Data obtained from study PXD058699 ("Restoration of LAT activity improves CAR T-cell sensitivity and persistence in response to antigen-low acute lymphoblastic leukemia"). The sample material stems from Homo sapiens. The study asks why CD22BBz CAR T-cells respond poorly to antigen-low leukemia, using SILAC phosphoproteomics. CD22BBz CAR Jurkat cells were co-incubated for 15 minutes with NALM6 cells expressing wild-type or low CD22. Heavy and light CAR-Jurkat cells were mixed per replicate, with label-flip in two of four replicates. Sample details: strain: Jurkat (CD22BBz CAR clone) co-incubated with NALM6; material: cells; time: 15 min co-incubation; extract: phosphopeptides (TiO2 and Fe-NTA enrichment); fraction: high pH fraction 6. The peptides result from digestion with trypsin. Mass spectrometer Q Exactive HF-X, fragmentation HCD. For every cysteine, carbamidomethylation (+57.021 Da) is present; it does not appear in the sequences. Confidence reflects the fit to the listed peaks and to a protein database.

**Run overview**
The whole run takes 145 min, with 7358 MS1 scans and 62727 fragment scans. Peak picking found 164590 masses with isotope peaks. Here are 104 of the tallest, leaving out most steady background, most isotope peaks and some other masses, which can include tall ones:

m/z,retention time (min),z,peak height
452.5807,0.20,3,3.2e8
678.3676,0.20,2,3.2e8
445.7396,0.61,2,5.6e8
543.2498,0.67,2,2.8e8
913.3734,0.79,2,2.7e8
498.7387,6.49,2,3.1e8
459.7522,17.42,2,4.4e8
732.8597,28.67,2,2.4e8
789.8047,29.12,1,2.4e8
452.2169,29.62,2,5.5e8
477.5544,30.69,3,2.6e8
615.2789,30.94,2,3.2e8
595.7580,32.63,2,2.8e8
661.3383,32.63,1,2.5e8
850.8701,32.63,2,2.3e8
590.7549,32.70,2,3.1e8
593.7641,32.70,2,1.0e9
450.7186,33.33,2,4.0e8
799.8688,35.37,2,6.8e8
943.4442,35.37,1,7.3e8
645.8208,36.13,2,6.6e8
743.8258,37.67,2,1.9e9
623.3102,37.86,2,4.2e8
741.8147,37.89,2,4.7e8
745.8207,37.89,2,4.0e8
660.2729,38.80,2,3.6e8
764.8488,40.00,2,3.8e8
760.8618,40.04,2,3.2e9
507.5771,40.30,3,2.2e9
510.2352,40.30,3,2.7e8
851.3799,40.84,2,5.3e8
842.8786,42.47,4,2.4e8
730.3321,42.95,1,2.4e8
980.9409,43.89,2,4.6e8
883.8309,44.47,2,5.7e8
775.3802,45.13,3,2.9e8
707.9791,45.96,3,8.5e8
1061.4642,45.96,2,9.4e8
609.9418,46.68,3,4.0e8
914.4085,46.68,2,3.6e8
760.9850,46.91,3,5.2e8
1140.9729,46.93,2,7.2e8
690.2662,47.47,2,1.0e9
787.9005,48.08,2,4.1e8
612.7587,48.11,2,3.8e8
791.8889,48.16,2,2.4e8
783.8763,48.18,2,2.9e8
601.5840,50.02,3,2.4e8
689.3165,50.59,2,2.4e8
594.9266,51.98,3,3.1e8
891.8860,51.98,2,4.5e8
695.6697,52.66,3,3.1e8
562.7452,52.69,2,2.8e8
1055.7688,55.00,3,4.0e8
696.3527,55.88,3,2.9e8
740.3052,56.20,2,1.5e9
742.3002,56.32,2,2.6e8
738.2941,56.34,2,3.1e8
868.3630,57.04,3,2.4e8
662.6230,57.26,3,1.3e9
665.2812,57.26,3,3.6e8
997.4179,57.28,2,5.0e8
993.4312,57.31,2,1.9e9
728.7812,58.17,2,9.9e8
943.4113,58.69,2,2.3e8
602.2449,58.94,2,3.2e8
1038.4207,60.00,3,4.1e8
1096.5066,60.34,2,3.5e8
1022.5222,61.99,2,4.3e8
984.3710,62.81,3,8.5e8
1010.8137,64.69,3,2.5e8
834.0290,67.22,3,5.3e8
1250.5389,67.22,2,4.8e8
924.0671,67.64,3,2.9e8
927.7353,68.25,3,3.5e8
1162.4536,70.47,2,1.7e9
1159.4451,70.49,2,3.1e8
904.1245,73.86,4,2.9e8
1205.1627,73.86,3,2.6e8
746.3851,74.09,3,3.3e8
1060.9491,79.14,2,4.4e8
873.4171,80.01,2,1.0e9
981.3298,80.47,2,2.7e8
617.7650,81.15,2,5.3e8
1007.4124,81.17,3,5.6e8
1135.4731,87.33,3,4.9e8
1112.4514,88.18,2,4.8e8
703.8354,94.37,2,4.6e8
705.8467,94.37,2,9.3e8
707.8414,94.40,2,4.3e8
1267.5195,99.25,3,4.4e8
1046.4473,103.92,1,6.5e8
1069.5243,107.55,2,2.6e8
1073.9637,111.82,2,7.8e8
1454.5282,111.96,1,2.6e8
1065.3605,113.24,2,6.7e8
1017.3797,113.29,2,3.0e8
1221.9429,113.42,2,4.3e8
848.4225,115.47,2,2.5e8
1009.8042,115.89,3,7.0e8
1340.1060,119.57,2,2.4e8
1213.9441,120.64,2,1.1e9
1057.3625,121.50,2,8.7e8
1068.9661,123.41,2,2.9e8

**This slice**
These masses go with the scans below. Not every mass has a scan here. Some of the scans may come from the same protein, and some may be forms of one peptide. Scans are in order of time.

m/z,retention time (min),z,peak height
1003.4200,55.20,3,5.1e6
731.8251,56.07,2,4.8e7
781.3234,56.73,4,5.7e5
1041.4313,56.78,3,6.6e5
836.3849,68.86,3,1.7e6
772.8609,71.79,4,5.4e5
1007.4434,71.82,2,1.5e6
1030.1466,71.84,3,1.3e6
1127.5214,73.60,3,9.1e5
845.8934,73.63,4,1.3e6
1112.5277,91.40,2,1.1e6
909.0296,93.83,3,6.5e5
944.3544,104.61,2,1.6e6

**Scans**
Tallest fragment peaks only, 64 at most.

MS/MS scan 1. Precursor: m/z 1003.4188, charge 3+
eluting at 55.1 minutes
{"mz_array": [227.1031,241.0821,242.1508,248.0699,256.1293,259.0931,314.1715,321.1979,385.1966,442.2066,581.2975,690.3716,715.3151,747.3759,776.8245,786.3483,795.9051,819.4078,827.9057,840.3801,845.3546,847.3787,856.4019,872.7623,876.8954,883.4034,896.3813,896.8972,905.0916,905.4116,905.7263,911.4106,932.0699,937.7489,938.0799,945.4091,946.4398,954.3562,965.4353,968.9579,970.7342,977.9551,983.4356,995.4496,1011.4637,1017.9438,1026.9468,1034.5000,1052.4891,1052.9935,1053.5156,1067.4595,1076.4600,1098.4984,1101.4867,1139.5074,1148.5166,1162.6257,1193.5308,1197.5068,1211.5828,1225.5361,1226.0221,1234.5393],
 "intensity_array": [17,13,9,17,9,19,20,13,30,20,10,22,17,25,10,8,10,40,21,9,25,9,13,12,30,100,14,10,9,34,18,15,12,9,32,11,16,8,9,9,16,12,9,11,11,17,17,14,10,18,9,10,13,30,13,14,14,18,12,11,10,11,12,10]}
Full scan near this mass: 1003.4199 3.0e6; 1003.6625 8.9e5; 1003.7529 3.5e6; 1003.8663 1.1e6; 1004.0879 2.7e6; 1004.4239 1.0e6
Proposed sequence: none found

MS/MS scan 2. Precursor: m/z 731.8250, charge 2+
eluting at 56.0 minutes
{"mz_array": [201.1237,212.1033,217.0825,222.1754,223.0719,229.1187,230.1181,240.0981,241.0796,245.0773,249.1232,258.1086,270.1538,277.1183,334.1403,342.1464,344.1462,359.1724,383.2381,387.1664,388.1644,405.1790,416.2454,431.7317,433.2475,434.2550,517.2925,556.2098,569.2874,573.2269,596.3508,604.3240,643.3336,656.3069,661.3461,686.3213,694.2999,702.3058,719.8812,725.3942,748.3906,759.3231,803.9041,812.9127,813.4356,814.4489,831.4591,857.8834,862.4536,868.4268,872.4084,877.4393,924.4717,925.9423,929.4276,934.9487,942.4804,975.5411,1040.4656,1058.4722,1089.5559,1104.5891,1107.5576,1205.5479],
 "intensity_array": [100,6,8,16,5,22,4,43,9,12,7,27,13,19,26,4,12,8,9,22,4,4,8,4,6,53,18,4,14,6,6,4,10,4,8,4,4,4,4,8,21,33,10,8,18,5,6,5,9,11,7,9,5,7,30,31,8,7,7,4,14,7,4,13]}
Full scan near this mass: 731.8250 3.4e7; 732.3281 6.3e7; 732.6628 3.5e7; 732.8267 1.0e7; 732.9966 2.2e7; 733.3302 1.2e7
Proposed sequence: EQFEGLGST[+79.9663]PDAK[+4.0251] - leaning, 80%; EQFEGLGS[+79.9663]TPDAK[+4.0251] - doubtful, 20%
Interpreted peaks (best match): 222.1754 (y2), 240.0981 (b2-H2O), 241.0796 (b2-NH3), 249.1232 (FE-CO internal), 258.1086 (b2), 277.1183 (FE internal), 334.1403 (FEG internal), 387.1664 (b3-H2O), 405.1790 (b3), 416.2454 (y4-H2O), 434.2550 (y4), 517.2925 (y5-H3PO4), 573.2269 (b5-H2O), 604.3240 (y6-H3PO4), 661.3461 (y7-H3PO4), 686.3213 (b6-H2O), 702.3058 (y6), 759.3231 (y7), 831.4591 (y9-H3PO4), 872.4084 (y8), 929.4276 (y9), 1040.4656 (y10-H2O), 1058.4722 (y10), 1107.5576 (y11-H3PO4), 1205.5479 (y11)

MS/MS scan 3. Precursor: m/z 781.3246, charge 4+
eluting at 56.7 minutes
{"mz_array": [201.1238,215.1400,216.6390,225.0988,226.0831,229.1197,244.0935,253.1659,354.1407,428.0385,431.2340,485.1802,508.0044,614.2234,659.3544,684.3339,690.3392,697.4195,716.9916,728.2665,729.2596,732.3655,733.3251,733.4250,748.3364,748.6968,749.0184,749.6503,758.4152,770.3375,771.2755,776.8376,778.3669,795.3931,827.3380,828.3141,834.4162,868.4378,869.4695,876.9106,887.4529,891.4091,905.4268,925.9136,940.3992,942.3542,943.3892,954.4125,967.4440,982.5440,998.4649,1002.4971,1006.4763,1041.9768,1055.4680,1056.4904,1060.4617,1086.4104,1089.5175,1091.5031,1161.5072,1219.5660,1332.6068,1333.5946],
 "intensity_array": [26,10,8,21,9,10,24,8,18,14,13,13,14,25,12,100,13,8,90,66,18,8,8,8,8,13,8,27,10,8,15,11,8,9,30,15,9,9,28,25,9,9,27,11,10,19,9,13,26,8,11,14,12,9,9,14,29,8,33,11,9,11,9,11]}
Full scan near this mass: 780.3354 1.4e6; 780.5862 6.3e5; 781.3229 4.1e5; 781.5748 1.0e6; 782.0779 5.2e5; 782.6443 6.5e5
Proposed sequence: SHEMENVDSGEGPANEDEDIGDDS[+79.9663]MK[+4.0251]VK[+4.0251] - confident, 99%
Interpreted peaks: 225.0988 (b2), 226.0831 (GEG-H2O internal), 244.0935 (GEG internal), 354.1407 (b3), 485.1802 (b4), 614.2234 (b5), 697.4195 (y6-H3PO4), 728.2665 (b6), 778.3669 (y6-NH3), 795.3931 (y6), 827.3380 (b7), 869.4695 (y8-H3PO4), 876.9106 (y16-H3PO4^2), 905.4268 (y17-H3PO4^2), 925.9136 (y16^2), 942.3542 (b8), 954.4125 (y17^2), 967.4440 (y8), 982.5440 (y9-H3PO4), 998.4649 (y19-H3PO4^2), 1041.9768 (y20-H3PO4^2), 1086.4104 (b10)

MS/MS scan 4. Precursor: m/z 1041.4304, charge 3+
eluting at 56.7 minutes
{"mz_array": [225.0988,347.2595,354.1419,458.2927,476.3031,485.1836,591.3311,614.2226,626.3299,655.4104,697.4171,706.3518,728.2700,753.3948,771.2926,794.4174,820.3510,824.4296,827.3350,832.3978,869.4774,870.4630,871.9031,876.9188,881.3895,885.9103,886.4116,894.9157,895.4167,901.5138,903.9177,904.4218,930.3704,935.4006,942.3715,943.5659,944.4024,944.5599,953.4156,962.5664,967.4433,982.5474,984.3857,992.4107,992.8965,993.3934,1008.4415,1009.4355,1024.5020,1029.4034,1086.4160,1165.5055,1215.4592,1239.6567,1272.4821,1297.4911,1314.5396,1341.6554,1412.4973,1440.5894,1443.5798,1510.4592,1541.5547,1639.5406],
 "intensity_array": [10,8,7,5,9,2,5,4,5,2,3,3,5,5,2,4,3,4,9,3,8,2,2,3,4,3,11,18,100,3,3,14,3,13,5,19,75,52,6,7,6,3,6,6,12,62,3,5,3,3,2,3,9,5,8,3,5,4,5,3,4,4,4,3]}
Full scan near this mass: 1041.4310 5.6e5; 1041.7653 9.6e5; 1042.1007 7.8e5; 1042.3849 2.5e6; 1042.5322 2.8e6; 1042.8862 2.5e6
Same neutral mass as scan 3, at another charge and at about the same time. Recurring here: that scan's b3, b4, b5, b6, b7, b8, b10 and y8.
Proposed sequence: SHEMENVDSGEGPANEDEDIGDDS[+79.9663]MK[+4.0251]VK[+4.0251] - confident, 99%
Interpreted peaks: 225.0988 (b2), 354.1419 (b3), 485.1836 (b4), 614.2226 (b5), 697.4171 (y6-H3PO4), 728.2700 (b6), 827.3350 (b7), 869.4774 (y8-H3PO4), 876.9188 (y16-H3PO4^2), 942.3715 (b8), 967.4433 (y8), 982.5474 (y9-H3PO4), 1029.4034 (b9), 1086.4160 (b10), 1215.4592 (b11), 1272.4821 (b12), 1341.6554 (y12-H3PO4), 1440.5894 (b14)

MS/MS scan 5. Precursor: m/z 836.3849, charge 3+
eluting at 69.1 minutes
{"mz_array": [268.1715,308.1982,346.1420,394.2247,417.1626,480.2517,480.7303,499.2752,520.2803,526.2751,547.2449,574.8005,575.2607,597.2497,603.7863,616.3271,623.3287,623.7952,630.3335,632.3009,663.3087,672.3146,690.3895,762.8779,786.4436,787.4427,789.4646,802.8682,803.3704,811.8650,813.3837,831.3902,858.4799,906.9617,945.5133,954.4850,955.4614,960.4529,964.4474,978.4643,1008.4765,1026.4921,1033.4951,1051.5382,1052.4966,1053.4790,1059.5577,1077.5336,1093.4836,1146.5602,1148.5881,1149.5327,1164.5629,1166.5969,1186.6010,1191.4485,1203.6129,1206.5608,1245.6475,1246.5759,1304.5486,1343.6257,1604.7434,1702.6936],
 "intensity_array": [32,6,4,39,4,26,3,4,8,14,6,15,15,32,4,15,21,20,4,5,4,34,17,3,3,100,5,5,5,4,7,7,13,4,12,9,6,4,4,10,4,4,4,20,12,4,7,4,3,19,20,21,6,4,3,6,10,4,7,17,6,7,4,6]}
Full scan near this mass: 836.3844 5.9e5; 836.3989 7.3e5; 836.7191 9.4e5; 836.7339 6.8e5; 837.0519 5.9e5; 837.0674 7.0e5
Proposed sequence: SR[+6.0201]S[+79.9663]PT[+79.9663]PPSSAGLGSNSAPPIPDSR[+6.0201] - leaning, 70%; S[+79.9663]R[+6.0201]SPT[+79.9663]PPSSAGLGSNSAPPIPDSR[+6.0201] - doubtful, 15%; S[+79.9663]R[+6.0201]S[+79.9663]PTPPSSAGLGSNSAPPIPDSR[+6.0201] - doubtful, 5%
Interpreted peaks (best match): 268.1715 (y2), 308.1982 (PPI internal), 394.2247 (y7^2), 417.1626 (b3), 480.2517 (y4), 520.2803 (PPIPD internal), 547.2449 (b11-H3PO4^2), 597.2497 (b5-H3PO4), 603.7863 (b12-H3PO4^2), 632.3009 (b13-H3PO4^2), 690.3895 (y6), 787.4427 (y7), 811.8650 (b17-H3PO4^2), 858.4799 (y8), 906.9617 (y19^2), 945.5133 (y9), 1059.5577 (y10), 1093.4836 (b11-H3PO4), 1191.4485 (b11), 1203.6129 (y12), 1206.5608 (b12-H3PO4), 1304.5486 (b12), 1702.6936 (b17-H2O)

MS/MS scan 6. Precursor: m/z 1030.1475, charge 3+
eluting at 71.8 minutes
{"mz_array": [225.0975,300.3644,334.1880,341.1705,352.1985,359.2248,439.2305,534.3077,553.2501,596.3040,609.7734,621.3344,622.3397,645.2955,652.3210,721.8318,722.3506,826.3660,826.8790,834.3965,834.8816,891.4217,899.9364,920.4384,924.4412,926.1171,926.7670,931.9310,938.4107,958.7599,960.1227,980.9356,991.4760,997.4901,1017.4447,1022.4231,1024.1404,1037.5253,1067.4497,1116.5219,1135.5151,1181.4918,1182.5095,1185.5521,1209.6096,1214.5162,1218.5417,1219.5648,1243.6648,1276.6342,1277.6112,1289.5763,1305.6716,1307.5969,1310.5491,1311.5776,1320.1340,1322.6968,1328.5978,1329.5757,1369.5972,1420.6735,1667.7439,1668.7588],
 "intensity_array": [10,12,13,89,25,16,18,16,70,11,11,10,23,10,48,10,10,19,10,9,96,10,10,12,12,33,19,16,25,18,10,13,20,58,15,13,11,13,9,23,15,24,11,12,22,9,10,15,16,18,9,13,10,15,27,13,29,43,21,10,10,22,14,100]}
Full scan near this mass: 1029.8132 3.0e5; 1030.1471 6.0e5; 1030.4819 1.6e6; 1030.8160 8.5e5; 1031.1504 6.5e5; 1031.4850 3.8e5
Proposed sequence: LTHSLS[+79.9663]TSDITAIPEK[+4.0251]ENEGNDVPDCR[+6.0201] - leaning, 80%; LTHSLSTS[+79.9663]DITAIPEK[+4.0251]ENEGNDVPDCR[+6.0201] - doubtful, 10%; LTHSLST[+79.9663]SDITAIPEK[+4.0251]ENEGNDVPDCR[+6.0201] - doubtful, 5%
Interpreted peaks (best match): 225.0975 (HS internal), 334.1880 (b3-H2O), 341.1705 (y2), 352.1985 (b3), 359.2248 (PEK[+4.0251] internal), 439.2305 (b4), 534.3077 (b5-H2O), 553.2501 (y4), 609.7734 (b11-H2O^2), 621.3344 (b6-H3PO4), 645.2955 (b12-H2O^2), 652.3210 (y5), 721.8318 (y12^2), 826.3660 (y14-NH3^2), 834.8816 (y14^2), 891.4217 (y15^2), 924.4412 (b9-H3PO4), 938.4107 (y8), 997.4901 (prec-H3PO4^3), 1022.4231 (b9), 1024.1404 (prec-H2O^3), 1037.5253 (b10-H3PO4), 1067.4497 (y9), 1135.5151 (b10), 1181.4918 (y10), 1185.5521 (y21^2), 1209.6096 (b12-H3PO4), 1218.5417 (b11-H2O), 1289.5763 (b12-H2O), 1307.5969 (b12), 1310.5491 (y11), 1320.1340 (y24-H3PO4^2), 1322.6968 (b13-H3PO4), 1420.6735 (b13), 1668.7588 (y14)

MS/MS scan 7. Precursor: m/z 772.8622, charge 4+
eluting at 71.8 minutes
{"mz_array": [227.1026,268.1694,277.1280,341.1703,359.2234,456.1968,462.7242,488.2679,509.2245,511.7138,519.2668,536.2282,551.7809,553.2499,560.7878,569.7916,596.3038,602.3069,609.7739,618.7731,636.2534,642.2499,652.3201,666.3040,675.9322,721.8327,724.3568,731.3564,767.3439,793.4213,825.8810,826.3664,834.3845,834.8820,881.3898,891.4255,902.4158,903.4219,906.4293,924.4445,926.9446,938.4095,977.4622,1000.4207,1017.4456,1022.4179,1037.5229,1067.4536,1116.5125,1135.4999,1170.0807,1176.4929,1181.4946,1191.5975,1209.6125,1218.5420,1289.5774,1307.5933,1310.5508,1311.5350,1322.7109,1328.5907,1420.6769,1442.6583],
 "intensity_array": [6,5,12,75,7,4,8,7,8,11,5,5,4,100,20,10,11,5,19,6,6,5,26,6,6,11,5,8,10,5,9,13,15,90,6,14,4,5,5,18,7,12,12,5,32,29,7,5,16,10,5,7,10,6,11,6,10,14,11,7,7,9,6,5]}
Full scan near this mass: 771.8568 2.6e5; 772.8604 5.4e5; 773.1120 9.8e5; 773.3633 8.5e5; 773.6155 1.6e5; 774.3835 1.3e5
Proposed sequence: LTHS[+79.9663]LSTSDITAIPEK[+4.0251]ENEGNDVPDCR[+6.0201] - tentative, 45%; LTHSLS[+79.9663]TSDITAIPEK[+4.0251]ENEGNDVPDCR[+6.0201] - doubtful, 20%; LT[+79.9663]HSLSTSDITAIPEK[+4.0251]ENEGNDVPDCR[+6.0201] - doubtful, 20%; LTHSLST[+79.9663]SDITAIPEK[+4.0251]ENEGNDVPDCR[+6.0201] - doubtful, 5%
Interpreted peaks (best match): 227.1026 (PE internal), 277.1280 (y4^2), 341.1703 (y2), 359.2234 (PEK[+4.0251] internal), 456.1968 (y3), 462.7242 (b9-H3PO4^2), 488.2679 (PEK[+4.0251]E internal), 511.7138 (b9^2), 519.2668 (b10-H3PO4^2), 536.2282 (y4-NH3), 553.2499 (y4), 569.7916 (b11-H3PO4^2), 602.3069 (PEK[+4.0251]EN internal), 609.7739 (b11-H2O^2), 618.7731 (b11^2), 652.3201 (y5), 721.8327 (y12^2), 731.3564 (PEK[+4.0251]ENE internal), 767.3439 (y6), 825.8810 (y14-H2O^2), 826.3664 (y14-NH3^2), 834.8820 (y14^2), 881.3898 (y7), 891.4255 (y15^2), 924.4445 (b9-H3PO4), 926.9446 (y16^2), 938.4095 (y8), 977.4622 (y17^2), 1022.4179 (b9), 1037.5229 (b10-H3PO4), 1067.4536 (y9), 1135.4999 (b10), 1170.0807 (b22-H3PO4^2), 1181.4946 (y10), 1209.6125 (b12-H3PO4), 1218.5420 (b11-H2O), 1289.5774 (b12-H2O), 1307.5933 (b12), 1310.5508 (y11), 1322.7109 (b13-H3PO4), 1420.6769 (b13), 1442.6583 (y12)

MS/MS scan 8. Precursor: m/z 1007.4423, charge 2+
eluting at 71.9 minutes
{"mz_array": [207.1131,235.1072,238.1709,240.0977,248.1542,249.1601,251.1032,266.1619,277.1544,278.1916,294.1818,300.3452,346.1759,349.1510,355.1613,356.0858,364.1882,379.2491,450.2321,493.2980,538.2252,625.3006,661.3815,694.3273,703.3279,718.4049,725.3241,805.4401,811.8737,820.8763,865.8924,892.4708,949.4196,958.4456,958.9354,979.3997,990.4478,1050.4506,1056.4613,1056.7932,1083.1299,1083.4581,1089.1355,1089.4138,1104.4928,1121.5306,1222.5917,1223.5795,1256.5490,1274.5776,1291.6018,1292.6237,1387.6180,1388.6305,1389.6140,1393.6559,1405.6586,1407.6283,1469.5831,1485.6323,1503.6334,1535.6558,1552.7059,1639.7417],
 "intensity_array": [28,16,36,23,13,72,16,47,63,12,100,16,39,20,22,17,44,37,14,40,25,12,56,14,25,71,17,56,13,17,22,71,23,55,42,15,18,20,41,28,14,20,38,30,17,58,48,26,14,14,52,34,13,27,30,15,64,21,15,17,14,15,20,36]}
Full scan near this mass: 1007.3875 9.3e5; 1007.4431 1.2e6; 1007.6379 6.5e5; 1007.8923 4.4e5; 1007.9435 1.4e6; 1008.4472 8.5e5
Proposed sequence: IYSFNS[+79.9663]TNDSSGPANLDK[+4.0251] - fairly confident, 95%
Interpreted peaks: 207.1131 (SF-CO internal), 235.1072 (SF internal), 248.1542 (y2-H2O), 249.1601 (a2), 251.1032 (YS internal), 266.1619 (y2), 277.1544 (b2), 346.1759 (b3-H2O), 349.1510 (SFN internal), 364.1882 (b3), 379.2491 (y3), 493.2980 (y4), 625.3006 (b5), 661.3815 (y6), 694.3273 (b6-H3PO4), 703.3279 (y14-H3PO4^2), 718.4049 (y7), 805.4401 (y8), 892.4708 (y9), 958.4456 (prec-H3PO4^2), 1121.5306 (y11), 1222.5917 (y12), 1291.6018 (y13-H3PO4), 1405.6586 (y14-H3PO4), 1485.6323 (y14-H2O), 1503.6334 (y14), 1552.7059 (y15-H3PO4), 1639.7417 (y16-H3PO4)

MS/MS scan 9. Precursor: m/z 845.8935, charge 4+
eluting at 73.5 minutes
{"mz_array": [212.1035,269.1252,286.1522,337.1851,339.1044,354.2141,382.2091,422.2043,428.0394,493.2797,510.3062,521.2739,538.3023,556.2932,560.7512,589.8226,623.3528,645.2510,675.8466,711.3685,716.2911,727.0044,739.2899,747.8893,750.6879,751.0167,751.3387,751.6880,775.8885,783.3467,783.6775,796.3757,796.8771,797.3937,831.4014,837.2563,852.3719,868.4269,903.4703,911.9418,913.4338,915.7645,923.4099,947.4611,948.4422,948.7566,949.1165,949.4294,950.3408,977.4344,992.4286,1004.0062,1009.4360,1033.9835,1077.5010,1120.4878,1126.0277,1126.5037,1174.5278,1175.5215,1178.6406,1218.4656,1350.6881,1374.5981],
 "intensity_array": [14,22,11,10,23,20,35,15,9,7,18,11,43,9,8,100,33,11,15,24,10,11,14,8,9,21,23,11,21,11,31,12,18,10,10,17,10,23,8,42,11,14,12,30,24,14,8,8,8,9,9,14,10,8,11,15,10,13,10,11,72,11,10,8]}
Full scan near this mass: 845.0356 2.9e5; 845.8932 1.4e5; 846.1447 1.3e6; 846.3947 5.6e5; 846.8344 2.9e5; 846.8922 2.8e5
Proposed sequence: GVPNGIPAEDS[+79.9663]EQLASGQEAGDPGCLKPLHEK - fairly confident, 90%
Interpreted peaks: 212.1035 (PN internal), 269.1252 (PNG internal), 382.2091 (PNGI internal), 510.3062 (a6), 521.2739 (b6-NH3), 538.3023 (b6), 556.2932 (PGCLK internal), 589.8226 (y10^2), 623.3528 (y5), 675.8466 (y12^2), 711.3685 (y13^2), 775.8885 (y14^2), 831.4014 (y15-NH3^2), 868.4269 (y16^2), 911.9418 (y17^2), 947.4611 (y18^2), 1004.0062 (y19^2), 1178.6406 (y10), 1350.6881 (y12)

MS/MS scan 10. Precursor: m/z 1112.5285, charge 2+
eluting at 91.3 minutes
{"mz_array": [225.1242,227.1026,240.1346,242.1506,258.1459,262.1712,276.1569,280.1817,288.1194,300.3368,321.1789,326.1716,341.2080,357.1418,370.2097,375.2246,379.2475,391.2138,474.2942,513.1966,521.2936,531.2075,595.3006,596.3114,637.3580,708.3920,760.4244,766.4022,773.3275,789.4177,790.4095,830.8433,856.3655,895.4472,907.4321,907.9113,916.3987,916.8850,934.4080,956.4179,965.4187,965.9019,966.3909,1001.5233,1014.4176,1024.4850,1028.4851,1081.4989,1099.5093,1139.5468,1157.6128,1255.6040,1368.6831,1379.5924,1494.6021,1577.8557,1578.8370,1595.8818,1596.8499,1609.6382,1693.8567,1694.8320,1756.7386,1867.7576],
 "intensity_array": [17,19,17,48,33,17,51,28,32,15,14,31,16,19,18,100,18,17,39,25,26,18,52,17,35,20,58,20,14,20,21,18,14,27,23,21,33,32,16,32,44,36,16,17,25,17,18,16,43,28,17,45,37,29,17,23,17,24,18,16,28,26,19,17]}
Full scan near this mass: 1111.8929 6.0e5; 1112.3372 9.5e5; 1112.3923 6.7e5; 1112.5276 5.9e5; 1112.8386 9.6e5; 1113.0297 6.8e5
Proposed sequence: AEGDGTPEVLGVATS[+79.9663]PAASLSSK - fairly confident, 85%
Interpreted peaks: 240.1346 (PAA internal), 321.1789 (y3), 326.1716 (PEV internal), 513.1966 (b6-H2O), 521.2936 (y5), 531.2075 (b6), 760.4244 (y8), 856.3655 (b9), 1001.5233 (y11-H3PO4), 1028.4851 (y10), 1081.4989 (y11-H2O), 1099.5093 (y11), 1157.6128 (y13-H3PO4), 1255.6040 (y13), 1368.6831 (y14), 1595.8818 (y17-H3PO4), 1693.8567 (y17)

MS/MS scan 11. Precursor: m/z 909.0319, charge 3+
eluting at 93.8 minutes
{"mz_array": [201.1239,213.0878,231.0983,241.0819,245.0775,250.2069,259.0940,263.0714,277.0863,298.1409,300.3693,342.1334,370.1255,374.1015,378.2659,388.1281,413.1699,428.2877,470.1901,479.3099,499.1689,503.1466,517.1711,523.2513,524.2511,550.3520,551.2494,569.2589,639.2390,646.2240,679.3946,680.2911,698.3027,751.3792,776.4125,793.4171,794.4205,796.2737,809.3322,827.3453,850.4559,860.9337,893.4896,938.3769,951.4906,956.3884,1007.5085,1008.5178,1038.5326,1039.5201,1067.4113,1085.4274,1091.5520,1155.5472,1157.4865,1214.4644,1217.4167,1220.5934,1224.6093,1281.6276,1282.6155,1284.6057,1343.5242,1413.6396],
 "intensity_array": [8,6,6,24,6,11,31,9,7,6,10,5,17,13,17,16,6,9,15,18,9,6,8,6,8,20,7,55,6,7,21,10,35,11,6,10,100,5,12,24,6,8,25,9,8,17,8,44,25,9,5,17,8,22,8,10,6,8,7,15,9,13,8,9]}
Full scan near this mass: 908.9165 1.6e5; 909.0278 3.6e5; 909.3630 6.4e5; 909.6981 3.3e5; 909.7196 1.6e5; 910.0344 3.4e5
Proposed sequence: no confident match

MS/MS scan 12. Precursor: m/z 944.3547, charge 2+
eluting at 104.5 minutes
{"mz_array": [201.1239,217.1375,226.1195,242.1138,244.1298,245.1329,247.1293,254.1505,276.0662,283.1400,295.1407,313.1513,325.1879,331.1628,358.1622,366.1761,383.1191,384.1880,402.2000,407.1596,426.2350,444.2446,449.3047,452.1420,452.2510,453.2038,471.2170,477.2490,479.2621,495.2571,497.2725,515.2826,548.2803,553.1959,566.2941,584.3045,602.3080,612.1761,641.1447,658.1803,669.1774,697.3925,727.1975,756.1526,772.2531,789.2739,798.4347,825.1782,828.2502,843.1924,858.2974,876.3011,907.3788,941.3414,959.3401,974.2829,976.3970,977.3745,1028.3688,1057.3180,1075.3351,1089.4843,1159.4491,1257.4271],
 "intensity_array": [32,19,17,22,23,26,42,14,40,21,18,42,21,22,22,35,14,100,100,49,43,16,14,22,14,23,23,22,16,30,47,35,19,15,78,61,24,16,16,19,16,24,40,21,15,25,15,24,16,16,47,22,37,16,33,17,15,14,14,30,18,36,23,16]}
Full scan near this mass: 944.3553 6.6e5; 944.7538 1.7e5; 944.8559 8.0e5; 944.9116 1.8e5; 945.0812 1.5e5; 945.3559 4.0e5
Proposed sequence: AATSAISITSS[+79.9663]DS[+79.9663]ECDI - doubtful, 35%; AATSAISITS[+79.9663]SDS[+79.9663]ECDI - doubtful, 25%; AATSAISITS[+79.9663]S[+79.9663]DSECDI - doubtful, 20%; AATSAISIT[+79.9663]SSDS[+79.9663]ECDI - doubtful, 5%
Interpreted peaks (best match): 226.1195 (b3-H2O), 244.1298 (b3), 247.1293 (y2), 313.1513 (b4-H2O), 331.1628 (b4), 384.1880 (b5-H2O), 402.2000 (b5), 407.1596 (y3), 497.2725 (b6-H2O), 515.2826 (b6), 584.3045 (b7-H2O), 697.3925 (b8-H2O), 798.4347 (b9-H2O), 974.2829 (y8-H3PO4), 1075.3351 (y9-H3PO4)

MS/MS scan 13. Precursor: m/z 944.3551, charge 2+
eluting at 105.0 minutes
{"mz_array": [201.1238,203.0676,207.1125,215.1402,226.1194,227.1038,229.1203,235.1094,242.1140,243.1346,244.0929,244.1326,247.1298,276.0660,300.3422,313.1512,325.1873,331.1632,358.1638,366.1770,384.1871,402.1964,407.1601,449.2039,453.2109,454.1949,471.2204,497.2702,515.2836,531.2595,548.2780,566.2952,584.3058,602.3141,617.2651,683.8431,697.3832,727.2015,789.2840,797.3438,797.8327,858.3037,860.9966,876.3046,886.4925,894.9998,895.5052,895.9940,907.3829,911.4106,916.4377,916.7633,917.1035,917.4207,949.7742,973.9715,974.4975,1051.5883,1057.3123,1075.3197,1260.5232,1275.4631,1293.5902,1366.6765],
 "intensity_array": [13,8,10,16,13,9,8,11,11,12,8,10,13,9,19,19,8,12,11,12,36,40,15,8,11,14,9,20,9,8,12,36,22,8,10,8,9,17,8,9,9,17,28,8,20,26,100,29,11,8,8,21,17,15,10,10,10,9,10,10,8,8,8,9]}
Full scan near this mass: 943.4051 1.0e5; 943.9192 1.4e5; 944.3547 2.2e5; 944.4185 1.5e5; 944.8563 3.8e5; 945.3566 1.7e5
Proposed sequence: AATSAISITS[+79.9663]S[+79.9663]DSECDI - doubtful, 20%; AATSAISITS[+79.9663]SDS[+79.9663]ECDI - doubtful, 20%; AATSAISITSS[+79.9663]DS[+79.9663]ECDI - doubtful, 20%; AATSAISIT[+79.9663]SSDS[+79.9663]ECDI - doubtful, 15%
Interpreted peaks (best match): 226.1194 (b3-H2O), 229.1203 (y2-H2O), 244.1326 (b3), 247.1298 (y2), 313.1512 (b4-H2O), 331.1632 (b4), 384.1871 (b5-H2O), 402.1964 (b5), 407.1601 (y3), 497.2702 (b6-H2O), 515.2836 (b6), 584.3058 (b7-H2O), 602.3141 (b7), 697.3832 (b8-H2O), 1075.3197 (y9-H3PO4), 1275.4631 (y11-H3PO4)

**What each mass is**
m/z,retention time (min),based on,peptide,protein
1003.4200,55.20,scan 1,unknown,-
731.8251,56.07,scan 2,EQFEGLGST[+79.9663]PDAK[+4.0251] (site uncertain),RNF169
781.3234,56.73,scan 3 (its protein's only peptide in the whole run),SHEMENVDSGEGPANEDEDIGDDS[+79.9663]MK[+4.0251]VK[+4.0251],IKZF3 (rests on one peptide)
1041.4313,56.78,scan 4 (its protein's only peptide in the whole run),SHEMENVDSGEGPANEDEDIGDDS[+79.9663]MK[+4.0251]VK[+4.0251],IKZF3 (rests on one peptide)
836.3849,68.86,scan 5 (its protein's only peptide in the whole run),SR[+6.0201]S[+79.9663]PT[+79.9663]PPSSAGLGSNSAPPIPDSR[+6.0201] (site uncertain),CHERP (rests on one peptide)
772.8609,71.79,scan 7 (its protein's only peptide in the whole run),LTHS[+79.9663]LSTSDITAIPEK[+4.0251]ENEGNDVPDCR[+6.0201] (site uncertain),MDM4 (rests on one peptide)
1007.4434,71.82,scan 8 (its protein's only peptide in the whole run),IYSFNS[+79.9663]TNDSSGPANLDK[+4.0251],DHX29 (rests on one peptide)
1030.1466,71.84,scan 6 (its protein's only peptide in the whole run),LTHSLS[+79.9663]TSDITAIPEK[+4.0251]ENEGNDVPDCR[+6.0201] (site uncertain),MDM4 (rests on one peptide)
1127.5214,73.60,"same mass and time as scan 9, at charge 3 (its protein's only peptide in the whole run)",GVPNGIPAEDS[+79.9663]EQLASGQEAGDPGCLKPLHEK,ITGAL (rests on one peptide)
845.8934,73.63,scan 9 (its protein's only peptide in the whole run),GVPNGIPAEDS[+79.9663]EQLASGQEAGDPGCLKPLHEK,ITGAL (rests on one peptide)
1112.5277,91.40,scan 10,AEGDGTPEVLGVATS[+79.9663]PAASLSSK,SIX6
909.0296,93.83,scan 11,unknown,-
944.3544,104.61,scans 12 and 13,AATSAISITSS[+79.9663]DS[+79.9663]ECDI (site uncertain),SIX6

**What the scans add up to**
- Scans 10 and 12: 2 peptides of Homeobox protein SIX6 (SIX6, O95475). These scans cover residues 207-246 of its 246 residues. Scan 13 may belong here too.